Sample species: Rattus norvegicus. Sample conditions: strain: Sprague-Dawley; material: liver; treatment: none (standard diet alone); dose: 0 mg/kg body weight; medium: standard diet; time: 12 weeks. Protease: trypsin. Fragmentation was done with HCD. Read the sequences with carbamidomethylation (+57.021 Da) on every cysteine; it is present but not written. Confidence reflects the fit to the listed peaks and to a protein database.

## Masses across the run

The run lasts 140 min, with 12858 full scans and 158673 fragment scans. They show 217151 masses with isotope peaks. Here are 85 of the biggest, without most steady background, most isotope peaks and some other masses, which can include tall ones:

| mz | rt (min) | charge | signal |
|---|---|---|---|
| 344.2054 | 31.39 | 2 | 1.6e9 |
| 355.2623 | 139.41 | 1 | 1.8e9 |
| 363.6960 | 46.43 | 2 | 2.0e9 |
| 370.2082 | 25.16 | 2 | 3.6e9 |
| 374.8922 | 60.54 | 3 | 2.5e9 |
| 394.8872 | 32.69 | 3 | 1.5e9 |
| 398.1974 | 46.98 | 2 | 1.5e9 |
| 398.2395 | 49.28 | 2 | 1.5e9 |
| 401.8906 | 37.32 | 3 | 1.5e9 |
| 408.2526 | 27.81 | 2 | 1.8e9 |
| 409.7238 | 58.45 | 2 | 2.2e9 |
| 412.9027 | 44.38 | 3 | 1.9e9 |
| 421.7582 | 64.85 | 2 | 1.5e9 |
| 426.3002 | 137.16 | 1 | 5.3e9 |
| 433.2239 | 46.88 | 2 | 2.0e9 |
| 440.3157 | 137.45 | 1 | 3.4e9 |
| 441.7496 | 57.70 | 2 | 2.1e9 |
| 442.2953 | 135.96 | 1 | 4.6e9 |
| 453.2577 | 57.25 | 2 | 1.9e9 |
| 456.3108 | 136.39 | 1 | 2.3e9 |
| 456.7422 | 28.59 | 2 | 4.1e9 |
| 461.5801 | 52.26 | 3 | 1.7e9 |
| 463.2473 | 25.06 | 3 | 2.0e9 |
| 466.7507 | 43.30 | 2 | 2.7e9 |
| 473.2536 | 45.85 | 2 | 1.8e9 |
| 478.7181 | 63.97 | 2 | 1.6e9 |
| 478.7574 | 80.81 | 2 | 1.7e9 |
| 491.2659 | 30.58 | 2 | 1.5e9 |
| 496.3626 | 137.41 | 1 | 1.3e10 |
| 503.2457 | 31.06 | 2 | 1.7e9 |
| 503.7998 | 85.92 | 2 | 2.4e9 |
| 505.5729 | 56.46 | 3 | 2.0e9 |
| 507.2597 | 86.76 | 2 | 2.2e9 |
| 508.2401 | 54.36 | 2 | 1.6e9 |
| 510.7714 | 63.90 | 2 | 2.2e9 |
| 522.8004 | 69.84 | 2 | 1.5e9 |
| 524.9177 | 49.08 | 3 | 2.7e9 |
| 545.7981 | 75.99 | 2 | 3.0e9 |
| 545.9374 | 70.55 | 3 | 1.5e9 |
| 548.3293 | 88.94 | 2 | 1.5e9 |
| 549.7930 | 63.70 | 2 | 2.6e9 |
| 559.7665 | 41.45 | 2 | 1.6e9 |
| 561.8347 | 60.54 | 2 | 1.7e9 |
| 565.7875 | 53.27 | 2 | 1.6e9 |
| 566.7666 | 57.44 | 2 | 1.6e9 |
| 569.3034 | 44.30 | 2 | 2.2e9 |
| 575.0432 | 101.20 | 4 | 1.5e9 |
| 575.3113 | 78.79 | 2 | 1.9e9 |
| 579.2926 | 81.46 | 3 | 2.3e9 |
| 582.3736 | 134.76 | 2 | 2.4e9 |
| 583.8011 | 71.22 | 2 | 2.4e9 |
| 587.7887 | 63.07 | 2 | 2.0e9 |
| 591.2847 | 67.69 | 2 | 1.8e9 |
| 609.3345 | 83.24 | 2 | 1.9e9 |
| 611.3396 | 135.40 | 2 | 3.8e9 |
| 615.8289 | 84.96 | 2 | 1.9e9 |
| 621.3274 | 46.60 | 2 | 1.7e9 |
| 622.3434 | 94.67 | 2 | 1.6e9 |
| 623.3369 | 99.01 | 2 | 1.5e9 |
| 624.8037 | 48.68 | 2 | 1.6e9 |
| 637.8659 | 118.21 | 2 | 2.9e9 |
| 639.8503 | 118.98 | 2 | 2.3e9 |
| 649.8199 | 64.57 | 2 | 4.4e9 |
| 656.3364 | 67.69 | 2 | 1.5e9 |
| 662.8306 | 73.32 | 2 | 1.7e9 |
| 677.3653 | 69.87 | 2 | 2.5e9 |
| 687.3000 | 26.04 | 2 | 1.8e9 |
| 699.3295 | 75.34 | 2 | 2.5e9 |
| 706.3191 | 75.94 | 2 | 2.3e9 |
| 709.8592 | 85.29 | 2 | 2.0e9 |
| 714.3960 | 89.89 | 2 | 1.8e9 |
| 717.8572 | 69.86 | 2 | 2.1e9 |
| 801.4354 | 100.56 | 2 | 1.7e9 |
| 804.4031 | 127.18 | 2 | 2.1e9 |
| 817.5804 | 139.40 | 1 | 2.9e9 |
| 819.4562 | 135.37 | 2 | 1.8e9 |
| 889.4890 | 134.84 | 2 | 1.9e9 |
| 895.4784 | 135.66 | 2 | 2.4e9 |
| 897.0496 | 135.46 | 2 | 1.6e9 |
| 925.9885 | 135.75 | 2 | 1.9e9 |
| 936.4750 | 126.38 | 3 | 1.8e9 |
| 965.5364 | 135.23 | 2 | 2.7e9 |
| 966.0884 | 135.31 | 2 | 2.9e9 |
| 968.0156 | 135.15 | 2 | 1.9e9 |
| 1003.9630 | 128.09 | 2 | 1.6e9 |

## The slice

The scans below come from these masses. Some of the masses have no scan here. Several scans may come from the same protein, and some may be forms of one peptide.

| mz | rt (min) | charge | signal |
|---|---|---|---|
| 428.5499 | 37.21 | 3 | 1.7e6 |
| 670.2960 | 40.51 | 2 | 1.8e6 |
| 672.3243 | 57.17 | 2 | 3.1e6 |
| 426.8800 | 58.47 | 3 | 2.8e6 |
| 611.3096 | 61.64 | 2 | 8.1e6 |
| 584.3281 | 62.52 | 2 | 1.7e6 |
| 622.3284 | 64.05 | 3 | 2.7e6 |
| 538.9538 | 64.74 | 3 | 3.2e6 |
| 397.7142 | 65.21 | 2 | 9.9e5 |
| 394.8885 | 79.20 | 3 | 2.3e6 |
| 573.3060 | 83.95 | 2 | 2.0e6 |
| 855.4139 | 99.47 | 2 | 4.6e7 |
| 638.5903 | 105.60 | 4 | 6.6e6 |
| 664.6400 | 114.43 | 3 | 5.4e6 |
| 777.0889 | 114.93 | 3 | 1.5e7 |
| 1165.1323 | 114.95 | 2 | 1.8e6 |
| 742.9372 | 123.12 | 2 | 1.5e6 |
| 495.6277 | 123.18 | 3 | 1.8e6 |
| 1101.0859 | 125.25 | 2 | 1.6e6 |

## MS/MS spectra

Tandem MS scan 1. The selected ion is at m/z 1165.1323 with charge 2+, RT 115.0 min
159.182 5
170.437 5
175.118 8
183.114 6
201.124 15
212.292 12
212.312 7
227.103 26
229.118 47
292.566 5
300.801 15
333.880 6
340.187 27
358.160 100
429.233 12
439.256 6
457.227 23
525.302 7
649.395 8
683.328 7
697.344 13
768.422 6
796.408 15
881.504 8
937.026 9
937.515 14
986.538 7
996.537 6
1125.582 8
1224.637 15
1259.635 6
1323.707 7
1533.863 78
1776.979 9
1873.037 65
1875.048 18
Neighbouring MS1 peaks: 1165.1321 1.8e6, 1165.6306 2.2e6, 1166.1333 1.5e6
Rank 1: VEEVPELPLVVEDKVESYKK
Match confidence: confident, 99%
Protein: Large ribosomal subunit protein uL4 (Rpl4, P50878)
Fragment matches: b3+ (358.16) | y13+ (1533.86) | y16+ (1873.04) | b2+ (229.12) | internal PEL (340.19) | internal PE (227.10) | b4+ (457.23) | b7+ (796.41) | y10+ (1224.64) | a2+ (201.12) | a4+ (429.23) | y16++ (937.03) | internal PELPLV (649.40) | y9+ (1125.58) | y7+ (881.50) | b6+ (683.33) | y4+ (525.30) | y11+ (1323.71) | y17++ (986.54) | y8+ (996.54) | internal VPEL (439.26)

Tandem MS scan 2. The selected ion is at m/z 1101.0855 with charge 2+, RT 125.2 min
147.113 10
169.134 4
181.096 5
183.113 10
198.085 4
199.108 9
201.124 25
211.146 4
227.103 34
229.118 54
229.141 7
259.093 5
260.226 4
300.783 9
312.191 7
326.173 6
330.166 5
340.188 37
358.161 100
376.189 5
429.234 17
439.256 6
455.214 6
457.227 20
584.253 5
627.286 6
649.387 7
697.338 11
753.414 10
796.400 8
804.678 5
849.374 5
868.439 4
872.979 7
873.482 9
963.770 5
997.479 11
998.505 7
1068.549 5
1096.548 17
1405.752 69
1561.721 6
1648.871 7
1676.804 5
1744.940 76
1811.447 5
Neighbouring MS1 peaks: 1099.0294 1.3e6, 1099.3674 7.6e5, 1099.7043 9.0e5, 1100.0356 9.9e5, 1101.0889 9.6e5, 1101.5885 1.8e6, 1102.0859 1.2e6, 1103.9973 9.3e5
Relative to scan 1, this peptide measures about 128.09 Da lighter. The peaks in common include that scan's b2+, b3+, b4+ and b7+. Shifted by that mass: that scan's y7+ to 753.41 (y6+ here), y8+ to 868.44 (y7+ here), y9+ to 997.48 (y8+ here), y10+ to 1096.55 (y9+ here), y13+ to 1405.75 (y12+ here).
Rank 1: VEEVPELPLVVEDKVESYK
Match confidence: confident, 99%
Protein: Large ribosomal subunit protein uL4 (Rpl4, P50878)
Fragment matches: b3+ (358.16) | y15+ (1744.94) | y12+ (1405.75) | b2+ (229.12) | internal PEL (340.19) | internal PE (227.10) | a2+ (201.12) | b4+ (457.23) | y9+ (1096.55) | a4+ (429.23) | y8+ (997.48) | y6+ (753.41) | y1+ (147.11) | internal PE-CO (199.11) | y15++ 13C (873.48) | b7+ (796.40) | y15++ (872.98) | internal PELPLV (649.39) | internal VPEL (439.26) | internal EEVP (455.21) | internal EVP (326.17) | internal EE (259.09) | a3+ (330.17) | y7+ (868.44) | internal LP (211.15)

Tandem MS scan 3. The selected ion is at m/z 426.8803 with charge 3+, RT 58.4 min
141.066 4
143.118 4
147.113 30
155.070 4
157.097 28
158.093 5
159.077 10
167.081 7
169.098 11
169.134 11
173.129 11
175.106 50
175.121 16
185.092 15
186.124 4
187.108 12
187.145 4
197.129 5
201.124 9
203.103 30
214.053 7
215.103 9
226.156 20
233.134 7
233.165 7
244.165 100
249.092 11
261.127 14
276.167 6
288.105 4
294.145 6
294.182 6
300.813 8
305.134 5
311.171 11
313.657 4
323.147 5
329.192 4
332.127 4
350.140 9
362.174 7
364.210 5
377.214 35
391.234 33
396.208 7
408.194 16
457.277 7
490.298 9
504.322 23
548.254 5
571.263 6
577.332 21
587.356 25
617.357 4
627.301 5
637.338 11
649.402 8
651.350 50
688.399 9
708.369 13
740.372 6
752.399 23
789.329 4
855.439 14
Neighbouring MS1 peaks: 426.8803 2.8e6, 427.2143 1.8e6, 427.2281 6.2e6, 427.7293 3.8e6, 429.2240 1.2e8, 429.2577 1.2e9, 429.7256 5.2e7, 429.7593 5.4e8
Rank 1: TGQHFMSITTR
Match confidence: confident, 99%
Protein: N-acetyltransferase 8 (GCN5-related) family member 4 (Nat8f4, M0RDW3)
Fragment matches: y3+ (377.21) | y5+ (577.33) | y1+ (175.12) | y7+ (855.44) | y6+ (708.37) | b2+ (159.08) | y4+ (490.30) | b5+ (571.26) | y2+ (276.17) | y1-NH3+ (158.09) | b7+ (789.33) | b2-H2O+ (141.07)
Likely interfering peptide: TTM(ox)IFPK (2+, m/z 427.23): y1+ (147.11) | b2+ (203.10) | y2+ (244.17) | b3+ (350.14) | y3+ (391.23) | y4+ (504.32) | y5+ (651.35) | y6+ (752.40)

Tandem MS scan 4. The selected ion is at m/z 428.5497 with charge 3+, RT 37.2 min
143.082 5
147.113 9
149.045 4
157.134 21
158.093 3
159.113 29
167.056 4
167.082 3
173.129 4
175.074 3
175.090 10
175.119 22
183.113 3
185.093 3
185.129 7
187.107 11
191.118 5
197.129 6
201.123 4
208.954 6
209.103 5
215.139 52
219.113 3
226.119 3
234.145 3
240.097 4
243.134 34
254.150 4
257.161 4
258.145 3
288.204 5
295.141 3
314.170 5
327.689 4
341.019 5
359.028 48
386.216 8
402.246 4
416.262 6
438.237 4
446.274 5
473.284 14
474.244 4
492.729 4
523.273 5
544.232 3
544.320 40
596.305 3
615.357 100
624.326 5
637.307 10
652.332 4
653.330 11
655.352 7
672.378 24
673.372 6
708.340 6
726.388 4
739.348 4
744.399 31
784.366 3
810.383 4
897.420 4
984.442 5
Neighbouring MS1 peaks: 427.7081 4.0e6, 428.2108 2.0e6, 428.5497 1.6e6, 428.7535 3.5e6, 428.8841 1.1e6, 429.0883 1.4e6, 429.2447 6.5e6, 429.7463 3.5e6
Rank 1: SVISSADTHGGPR
Match confidence: confident, 99%
Protein: Zinc finger protein 638 (Zfp638, A0ABK0LYF2)
Fragment matches: a2+ (159.11) | y1+ (175.12) | b2+ (187.11) | y4+ (386.22) | y6+ (624.33) | y10+ (984.44) | y5+ (523.27) | y10++ (492.73) | y7+ (739.35) | y9+ (897.42) | y8+ (810.38) | y1-NH3+ (158.09)

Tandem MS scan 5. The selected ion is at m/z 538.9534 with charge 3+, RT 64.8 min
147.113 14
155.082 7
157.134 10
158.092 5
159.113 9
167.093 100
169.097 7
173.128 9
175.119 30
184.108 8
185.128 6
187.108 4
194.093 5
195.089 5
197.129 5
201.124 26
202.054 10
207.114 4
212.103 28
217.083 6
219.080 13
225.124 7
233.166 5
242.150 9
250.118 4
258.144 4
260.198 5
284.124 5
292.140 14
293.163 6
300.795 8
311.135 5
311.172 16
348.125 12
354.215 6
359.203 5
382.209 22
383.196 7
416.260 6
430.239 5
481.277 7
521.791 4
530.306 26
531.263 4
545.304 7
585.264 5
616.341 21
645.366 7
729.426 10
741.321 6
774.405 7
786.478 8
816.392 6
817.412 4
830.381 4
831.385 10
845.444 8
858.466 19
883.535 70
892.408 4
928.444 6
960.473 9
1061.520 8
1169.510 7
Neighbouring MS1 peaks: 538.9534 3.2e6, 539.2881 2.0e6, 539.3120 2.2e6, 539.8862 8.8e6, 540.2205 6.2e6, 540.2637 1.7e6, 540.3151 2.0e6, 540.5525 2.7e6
Rank 1: LQQALTDAENEVKR
Match confidence: fairly confident, 90%
Protein: Similar to thyroid hormone receptor interactor 11 (LOC314393, A6JEJ2)
Fragment matches: y1+ (175.12) | b2+ (242.15) | y8+ (960.47) | y7+ (845.44) | y9+ (1061.52) | y5+ (645.37) | y6+ (774.41) | b2-NH3+ (225.12) | y1-NH3+ (158.09) | y9++ (531.26)
Likely interfering peptide: AM(ox)EIAEALGR (2+, m/z 538.77): b2+ (219.08) | y4+ (416.26) | y5+ (545.30) | y6+ (616.34) | y7+ (729.43) | y8+ (858.47)

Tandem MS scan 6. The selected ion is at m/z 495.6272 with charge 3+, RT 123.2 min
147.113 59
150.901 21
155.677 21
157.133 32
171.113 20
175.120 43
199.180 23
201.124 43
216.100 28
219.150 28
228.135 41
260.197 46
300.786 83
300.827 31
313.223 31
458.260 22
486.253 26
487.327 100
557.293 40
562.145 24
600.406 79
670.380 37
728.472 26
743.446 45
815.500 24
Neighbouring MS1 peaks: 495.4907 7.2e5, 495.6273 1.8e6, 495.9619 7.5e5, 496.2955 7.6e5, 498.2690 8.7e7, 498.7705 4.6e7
Rank 1: ALKDEISQLGGLLK
Match confidence: confident, 99%
Protein: Golgin subfamily A member 4 (Golga4, Q5U4E6)
Fragment matches: y5+ (487.33) | y6+ (600.41) | y1+ (147.11) | y2+ (260.20) | internal IS (201.12) | internal LGG (228.14) | b5+ (557.29) | b6+ (670.38) | a2+ (157.13) | b3+ (313.22) | internal SQ (216.10) | y7+ (728.47) | internal LKDE (486.25) | y8+ (815.50) | internal LG (171.11)

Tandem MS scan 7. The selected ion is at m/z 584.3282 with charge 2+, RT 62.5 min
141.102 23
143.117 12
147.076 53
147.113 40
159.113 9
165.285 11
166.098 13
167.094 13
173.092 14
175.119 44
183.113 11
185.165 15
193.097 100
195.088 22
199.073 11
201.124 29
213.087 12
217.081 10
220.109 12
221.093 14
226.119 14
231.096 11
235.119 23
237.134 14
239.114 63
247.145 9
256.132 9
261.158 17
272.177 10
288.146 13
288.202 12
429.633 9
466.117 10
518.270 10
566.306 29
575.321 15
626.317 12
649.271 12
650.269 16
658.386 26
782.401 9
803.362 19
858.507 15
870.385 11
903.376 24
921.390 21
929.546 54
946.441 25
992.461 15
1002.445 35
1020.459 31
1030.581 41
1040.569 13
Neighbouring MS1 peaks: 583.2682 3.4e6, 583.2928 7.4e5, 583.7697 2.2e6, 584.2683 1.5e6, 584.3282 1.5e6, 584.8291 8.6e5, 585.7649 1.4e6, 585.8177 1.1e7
Rank 1: HTATVGEALLR
Match confidence: confident, 99%
Protein: Golgin subfamily A member 4 (Golga4, Q5U4E6)
Fragment matches: b2+ (239.11) | y9+ (929.55) | y1+ (175.12) | y10+ (1030.58) | y6+ (658.39) | parent-H2O++ (575.32) | y8+ (858.51) | y2+ (288.20)

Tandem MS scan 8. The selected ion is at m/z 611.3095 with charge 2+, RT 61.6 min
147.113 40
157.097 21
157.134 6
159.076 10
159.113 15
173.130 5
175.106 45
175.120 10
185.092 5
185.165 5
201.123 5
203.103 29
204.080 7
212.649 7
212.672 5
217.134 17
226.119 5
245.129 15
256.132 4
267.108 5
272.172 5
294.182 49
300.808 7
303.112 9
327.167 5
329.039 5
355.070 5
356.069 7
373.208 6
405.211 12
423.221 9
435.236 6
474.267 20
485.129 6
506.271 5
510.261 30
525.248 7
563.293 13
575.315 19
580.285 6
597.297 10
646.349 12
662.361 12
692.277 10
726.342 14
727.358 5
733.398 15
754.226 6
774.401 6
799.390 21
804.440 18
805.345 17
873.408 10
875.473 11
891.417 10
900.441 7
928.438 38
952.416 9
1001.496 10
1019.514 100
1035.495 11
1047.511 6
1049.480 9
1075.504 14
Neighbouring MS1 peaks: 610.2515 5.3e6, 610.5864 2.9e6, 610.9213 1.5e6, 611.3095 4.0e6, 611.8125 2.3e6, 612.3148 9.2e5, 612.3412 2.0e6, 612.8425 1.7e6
Rank 1: SVCAAAVGAPYR
Match confidence: fairly confident, 90%
Protein: Golgin subfamily A member 4 (Golga4, Q5U4E6)
Fragment matches: y8+ (804.44) | y7+ (733.40) | a2+ (159.11) | y5+ (563.29) | y6+ (662.36) | y10+ (1035.50) | y9+ (875.47) | y1+ (175.12) | y3+ (435.24) | y4+ (506.27)

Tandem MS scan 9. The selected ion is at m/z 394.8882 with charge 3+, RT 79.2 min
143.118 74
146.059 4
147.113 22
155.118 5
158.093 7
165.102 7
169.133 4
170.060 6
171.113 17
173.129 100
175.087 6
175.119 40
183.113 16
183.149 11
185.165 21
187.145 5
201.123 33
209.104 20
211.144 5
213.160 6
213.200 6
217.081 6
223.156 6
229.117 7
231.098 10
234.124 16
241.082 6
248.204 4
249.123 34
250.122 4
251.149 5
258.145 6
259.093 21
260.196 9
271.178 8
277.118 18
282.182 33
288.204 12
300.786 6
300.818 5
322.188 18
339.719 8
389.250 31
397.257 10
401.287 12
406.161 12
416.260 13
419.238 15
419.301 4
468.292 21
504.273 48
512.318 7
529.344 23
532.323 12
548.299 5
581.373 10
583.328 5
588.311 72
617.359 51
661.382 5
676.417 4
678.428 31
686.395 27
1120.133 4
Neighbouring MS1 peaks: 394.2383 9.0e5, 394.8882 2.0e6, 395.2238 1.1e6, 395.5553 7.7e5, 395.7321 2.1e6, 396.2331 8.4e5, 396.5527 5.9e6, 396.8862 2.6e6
Rank 1: FEEVPIAHIK
Match confidence: confident, 99%
Protein: Mitochondrial ribosomal protein S11 (Mrps11, D4A040)
Fragment matches: a2+ (249.12) | y7++ (389.25) | y6+ (678.43) | y1+ (147.11) | y4+ (468.29) | b2+ (277.12) | b3+ (406.16) | y3+ (397.26) | y5+ (581.37) | y2+ (260.20) | y6++ (339.72)

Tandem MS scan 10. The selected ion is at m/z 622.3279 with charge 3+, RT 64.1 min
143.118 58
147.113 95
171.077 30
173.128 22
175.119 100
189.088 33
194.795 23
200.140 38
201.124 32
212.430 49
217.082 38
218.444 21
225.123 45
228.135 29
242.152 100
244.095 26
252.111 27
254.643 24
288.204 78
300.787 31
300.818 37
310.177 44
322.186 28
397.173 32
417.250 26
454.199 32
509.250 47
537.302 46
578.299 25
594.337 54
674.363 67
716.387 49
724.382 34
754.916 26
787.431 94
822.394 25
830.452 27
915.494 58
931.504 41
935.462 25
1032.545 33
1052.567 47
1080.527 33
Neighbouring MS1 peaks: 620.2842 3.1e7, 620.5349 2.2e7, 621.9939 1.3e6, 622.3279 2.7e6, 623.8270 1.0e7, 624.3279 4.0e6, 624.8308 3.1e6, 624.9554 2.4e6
Rank 1: LQNLSQQHQAAVEELR via the M+1 peak
Match confidence: confident, 98%
Protein: Golgin subfamily A member 4 (Golga4, Q5U4E6)
Fragment matches: y1+ (175.12) | b2+ (242.15) | y7+ (787.43) | y2+ (288.20) | y8+ (915.49) | y6+ (716.39) | y9+ (1052.57) | b2-NH3+ (225.12) | b13++ (724.38) | y3+ (417.25)

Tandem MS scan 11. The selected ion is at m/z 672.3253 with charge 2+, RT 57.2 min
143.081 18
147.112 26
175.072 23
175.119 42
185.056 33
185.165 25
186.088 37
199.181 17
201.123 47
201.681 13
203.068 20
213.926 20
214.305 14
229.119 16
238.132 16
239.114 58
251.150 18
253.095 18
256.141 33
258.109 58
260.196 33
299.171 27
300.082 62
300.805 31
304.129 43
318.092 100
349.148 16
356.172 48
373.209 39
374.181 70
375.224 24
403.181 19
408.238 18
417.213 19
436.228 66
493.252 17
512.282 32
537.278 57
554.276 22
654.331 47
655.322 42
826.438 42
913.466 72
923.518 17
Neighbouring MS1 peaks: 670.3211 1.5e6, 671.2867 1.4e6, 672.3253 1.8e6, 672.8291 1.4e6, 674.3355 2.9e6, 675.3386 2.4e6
Rank 1: DSDLSSQVHDLK
Match confidence: confident, 99%
Protein: Similar to thyroid hormone receptor interactor 11 (LOC314393, A6JEJ2)
Fragment matches: b3+ (318.09) | y8+ (913.47) | b3-H2O+ (300.08) | y7+ (826.44) | y2+ (260.20) | b2-H2O+ (185.06) | y4+ (512.28) | y1+ (147.11) | y3+ (375.22) | a2+ (175.07) | b2+ (203.07) | internal SDLS (403.18)

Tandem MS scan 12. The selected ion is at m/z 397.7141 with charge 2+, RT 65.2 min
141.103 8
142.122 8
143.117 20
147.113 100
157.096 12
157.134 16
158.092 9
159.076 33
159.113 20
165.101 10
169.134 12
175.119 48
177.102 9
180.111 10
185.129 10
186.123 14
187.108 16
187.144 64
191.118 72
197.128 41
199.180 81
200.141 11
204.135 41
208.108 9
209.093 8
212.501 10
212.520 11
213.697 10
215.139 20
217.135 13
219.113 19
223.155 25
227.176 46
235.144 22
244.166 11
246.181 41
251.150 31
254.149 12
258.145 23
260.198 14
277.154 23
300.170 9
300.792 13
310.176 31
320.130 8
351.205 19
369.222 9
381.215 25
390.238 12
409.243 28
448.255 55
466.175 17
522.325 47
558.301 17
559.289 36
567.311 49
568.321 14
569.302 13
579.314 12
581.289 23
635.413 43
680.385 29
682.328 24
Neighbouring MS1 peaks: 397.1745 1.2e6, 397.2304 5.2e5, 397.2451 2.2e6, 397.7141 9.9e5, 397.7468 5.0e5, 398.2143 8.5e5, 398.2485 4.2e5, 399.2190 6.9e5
Rank 1: AFQPFGK
Match confidence: fairly confident, 95%
Protein: Zinc finger protein 638 (Zfp638, A0ABK0LYF2)
Fragment matches: y1+ (147.11) | a2+ (191.12) | y4+ (448.26) | y2+ (204.14) | y5-NH3+ (559.29) | b2+ (219.11) | y3+ (351.21) | y2-NH3+ (187.11) | y2-H2O+ (186.12)

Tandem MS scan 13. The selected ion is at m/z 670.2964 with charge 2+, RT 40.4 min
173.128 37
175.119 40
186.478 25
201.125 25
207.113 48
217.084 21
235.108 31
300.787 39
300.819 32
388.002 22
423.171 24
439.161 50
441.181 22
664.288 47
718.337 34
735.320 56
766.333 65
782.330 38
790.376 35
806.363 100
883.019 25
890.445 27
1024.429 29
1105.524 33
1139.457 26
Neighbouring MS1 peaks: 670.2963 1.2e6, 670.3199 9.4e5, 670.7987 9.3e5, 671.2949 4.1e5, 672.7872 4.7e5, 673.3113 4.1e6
Rank 1: LSDSMAASSEGER
Match confidence: confident, 99%
Protein: Similar to thyroid hormone receptor interactor 11 (LOC314393, A6JEJ2)
Fragment matches: y8+ (806.36) | y7+ (735.32) | y6+ (664.29) | y1+ (175.12) | a2+ (173.13) | y10+ (1024.43) | y11+ (1139.46) | b2+ (201.13)

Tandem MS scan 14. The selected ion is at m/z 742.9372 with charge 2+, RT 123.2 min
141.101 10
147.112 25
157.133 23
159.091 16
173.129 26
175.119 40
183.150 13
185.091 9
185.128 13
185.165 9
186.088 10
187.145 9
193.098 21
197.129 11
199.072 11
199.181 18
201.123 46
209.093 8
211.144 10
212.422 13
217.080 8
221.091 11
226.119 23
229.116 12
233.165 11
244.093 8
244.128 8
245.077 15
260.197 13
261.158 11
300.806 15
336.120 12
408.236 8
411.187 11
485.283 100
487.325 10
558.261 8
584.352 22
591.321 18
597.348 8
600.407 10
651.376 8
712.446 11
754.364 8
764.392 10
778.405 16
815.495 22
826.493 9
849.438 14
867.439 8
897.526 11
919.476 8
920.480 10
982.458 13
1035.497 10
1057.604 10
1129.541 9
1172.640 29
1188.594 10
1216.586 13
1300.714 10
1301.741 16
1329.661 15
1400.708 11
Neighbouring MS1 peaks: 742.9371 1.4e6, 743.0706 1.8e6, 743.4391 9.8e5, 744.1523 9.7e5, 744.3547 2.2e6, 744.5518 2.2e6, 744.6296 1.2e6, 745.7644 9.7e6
The same neutral mass as scan 6, in a different charge state and at about the same time. Shared peaks include that scan's y1+, y2+, y5+, y6+ and y8+.
Rank 1: ALKDEISQLGGLLK
Match confidence: confident, 99%
Protein: Golgin subfamily A member 4 (Golga4, Q5U4E6)
Fragment matches: y11+ (1172.64) | y1+ (147.11) | a2+ (157.13) | y8+ (815.50) | y2+ (260.20) | b2+ (185.13) | y5+ (487.33) | y6+ (600.41)

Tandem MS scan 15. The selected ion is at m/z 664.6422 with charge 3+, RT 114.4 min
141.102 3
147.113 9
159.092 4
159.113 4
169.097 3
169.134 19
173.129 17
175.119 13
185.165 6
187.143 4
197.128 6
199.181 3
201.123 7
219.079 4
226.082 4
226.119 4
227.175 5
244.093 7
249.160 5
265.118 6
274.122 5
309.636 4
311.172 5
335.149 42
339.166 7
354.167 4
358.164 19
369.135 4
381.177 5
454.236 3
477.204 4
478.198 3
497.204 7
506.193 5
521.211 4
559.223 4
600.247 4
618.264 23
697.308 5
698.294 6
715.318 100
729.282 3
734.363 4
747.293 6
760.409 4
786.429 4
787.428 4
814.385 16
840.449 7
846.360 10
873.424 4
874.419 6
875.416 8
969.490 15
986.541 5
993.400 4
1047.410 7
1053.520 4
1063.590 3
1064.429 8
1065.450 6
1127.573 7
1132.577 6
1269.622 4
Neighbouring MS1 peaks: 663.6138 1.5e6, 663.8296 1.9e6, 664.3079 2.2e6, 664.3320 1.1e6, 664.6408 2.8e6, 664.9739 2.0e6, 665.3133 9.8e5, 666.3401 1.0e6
Rank 1: unidentified

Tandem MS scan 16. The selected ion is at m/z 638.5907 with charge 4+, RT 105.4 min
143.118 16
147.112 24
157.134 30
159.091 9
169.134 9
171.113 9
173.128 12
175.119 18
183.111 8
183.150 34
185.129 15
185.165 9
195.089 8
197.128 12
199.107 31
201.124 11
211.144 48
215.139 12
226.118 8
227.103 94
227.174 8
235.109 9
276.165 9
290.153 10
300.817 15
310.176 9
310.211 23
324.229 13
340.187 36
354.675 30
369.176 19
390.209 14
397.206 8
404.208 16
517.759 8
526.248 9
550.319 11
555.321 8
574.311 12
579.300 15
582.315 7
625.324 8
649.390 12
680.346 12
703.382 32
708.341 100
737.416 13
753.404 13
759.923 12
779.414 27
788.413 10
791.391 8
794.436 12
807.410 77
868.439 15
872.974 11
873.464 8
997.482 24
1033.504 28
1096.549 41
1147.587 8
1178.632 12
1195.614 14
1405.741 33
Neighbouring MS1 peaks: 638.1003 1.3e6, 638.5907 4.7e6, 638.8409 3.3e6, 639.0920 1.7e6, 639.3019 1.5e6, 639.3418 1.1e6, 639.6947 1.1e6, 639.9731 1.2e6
Against scan 2, this peptide measures about 350.18 Da heavier. Recurring here: scan 2's y1+, y6+, y7+, y8+, y9+, y12+ and y15++. Moved by the same mass: that scan's b2+ to 579.30 (b5+ here), b3+ to 708.34 (b6+ here), b4+ to 807.41 (b7+ here).
Rank 1: GHRVEEVPELPLVVEDKVESYK
Match confidence: confident, 99%
Protein: a variant or close relative of Large ribosomal subunit protein uL4 (Rpl4, P50878)
Fragment matches: b6+ (708.34) | internal PE (227.10) | b7+ (807.41) | internal LP (211.14) | y9+ (1096.55) | internal PEL (340.19) | internal LP-CO (183.15) | y12+ (1405.74) | y12++ (703.38) | y3++ (199.11) | b6++ (354.68) | b9+ (1033.50) | a7+ (779.41) | y8+ (997.48) | y1+ (147.11) | internal PLV (310.21) | b7++ (404.21) | y7+ (868.44) | b5+ (579.30) | y10+ (1195.61) | internal LPL (324.23) | y6+ (753.40) | internal VP (197.13) | a6+ (680.35) | y13++ (759.92) | internal PELPLV (649.39) | y15++ (872.97) | internal PELPL (550.32) | b5++ (290.15) | internal VP-CO (169.13) | y2+ (310.18) | y4+ (526.25) | b2+ (195.09) | y3+ (397.21) | y5+ (625.32) | y15+++ (582.32)

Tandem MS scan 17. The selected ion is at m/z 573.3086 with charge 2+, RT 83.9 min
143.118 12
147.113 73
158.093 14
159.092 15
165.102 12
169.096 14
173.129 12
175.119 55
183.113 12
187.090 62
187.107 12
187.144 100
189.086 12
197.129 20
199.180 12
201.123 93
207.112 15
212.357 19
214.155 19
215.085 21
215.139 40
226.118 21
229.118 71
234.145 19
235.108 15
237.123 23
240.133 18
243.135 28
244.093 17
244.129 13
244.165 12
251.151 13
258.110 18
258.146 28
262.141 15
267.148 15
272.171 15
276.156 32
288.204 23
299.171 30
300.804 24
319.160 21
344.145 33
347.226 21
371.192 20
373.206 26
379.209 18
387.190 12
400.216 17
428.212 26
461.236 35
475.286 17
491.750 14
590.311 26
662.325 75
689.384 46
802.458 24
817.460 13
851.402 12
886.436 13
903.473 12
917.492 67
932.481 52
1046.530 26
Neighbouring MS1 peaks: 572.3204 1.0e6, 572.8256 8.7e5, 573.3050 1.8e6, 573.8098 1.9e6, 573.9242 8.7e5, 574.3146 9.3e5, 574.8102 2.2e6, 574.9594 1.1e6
Rank 1: VEDLVDQLSK
Match confidence: confident, 99%
Protein: Similar to thyroid hormone receptor interactor 11 (LOC314393, A6JEJ2)
Fragment matches: a2+ (201.12) | y1+ (147.11) | b2+ (229.12) | y8+ (917.49) | y6+ (689.38) | b3+ (344.15) | y5+ (590.31) | y9+ (1046.53) | y7+ (802.46) | y3+ (347.23) | y2+ (234.15) | y4+ (475.29)

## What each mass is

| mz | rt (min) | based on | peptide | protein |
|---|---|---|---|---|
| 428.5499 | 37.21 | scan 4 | SVISSADTHGGPR | Zfp638 |
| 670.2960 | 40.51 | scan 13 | LSDSMAASSEGER | Similar to thyroid hormone receptor interactor 11 (A6JEJ2) |
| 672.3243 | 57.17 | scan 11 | DSDLSSQVHDLK | Similar to thyroid hormone receptor interactor 11 (A6JEJ2) |
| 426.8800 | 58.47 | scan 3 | TGQHFMSITTR | Nat8f4 |
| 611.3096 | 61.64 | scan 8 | SVCAAAVGAPYR | Golga4 |
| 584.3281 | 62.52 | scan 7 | HTATVGEALLR | Golga4 |
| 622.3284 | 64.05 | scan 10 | LQNLSQQHQAAVEELR via the M+1 peak | Golga4 |
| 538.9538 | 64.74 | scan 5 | LQQALTDAENEVKR | Similar to thyroid hormone receptor interactor 11 (A6JEJ2) |
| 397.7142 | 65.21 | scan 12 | AFQPFGK | Zfp638 |
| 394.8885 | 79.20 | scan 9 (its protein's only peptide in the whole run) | FEEVPIAHIK | Mrps11 (rests on one peptide) |
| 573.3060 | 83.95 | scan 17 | VEDLVDQLSK | Similar to thyroid hormone receptor interactor 11 (A6JEJ2) |
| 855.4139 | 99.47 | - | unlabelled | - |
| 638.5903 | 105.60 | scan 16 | GHRVEEVPELPLVVEDKVESYK | a variant or close relative of Rpl4 |
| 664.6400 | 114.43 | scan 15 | unlabelled | - |
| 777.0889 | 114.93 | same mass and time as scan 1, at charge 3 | VEEVPELPLVVEDKVESYKK | Rpl4 |
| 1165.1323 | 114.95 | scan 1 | VEEVPELPLVVEDKVESYKK | Rpl4 |
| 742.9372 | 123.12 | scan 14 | ALKDEISQLGGLLK | Golga4 |
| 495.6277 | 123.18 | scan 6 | ALKDEISQLGGLLK | Golga4 |
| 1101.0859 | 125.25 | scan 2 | VEEVPELPLVVEDKVESYK | Rpl4 |

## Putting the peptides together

- Scans 1, 2 and 16: 3 peptides of Large ribosomal subunit protein uL4 (Rpl4, P50878) or of its close relatives.
- Scans 4 and 12: 2 peptides of Zinc finger protein 638 (Zfp638, A0ABK0LYF2). These scans cover residues 449-461 and 792-798 of its 2017 residues.
- Scans 5, 11, 13 and 17: 4 peptides of Similar to thyroid hormone receptor interactor 11 (LOC314393, A6JEJ2). These scans cover residues 358-371, 430-441, 553-562 and 1338-1350 of its 1836 residues.
- Scans 6, 7, 8, 10 and 14: 4 peptides of Golgin subfamily A member 4 (Golga4, Q5U4E6). These scans cover residues 677-692, 799-812, 1297-1307 and 2177-2188 of its 2259 residues.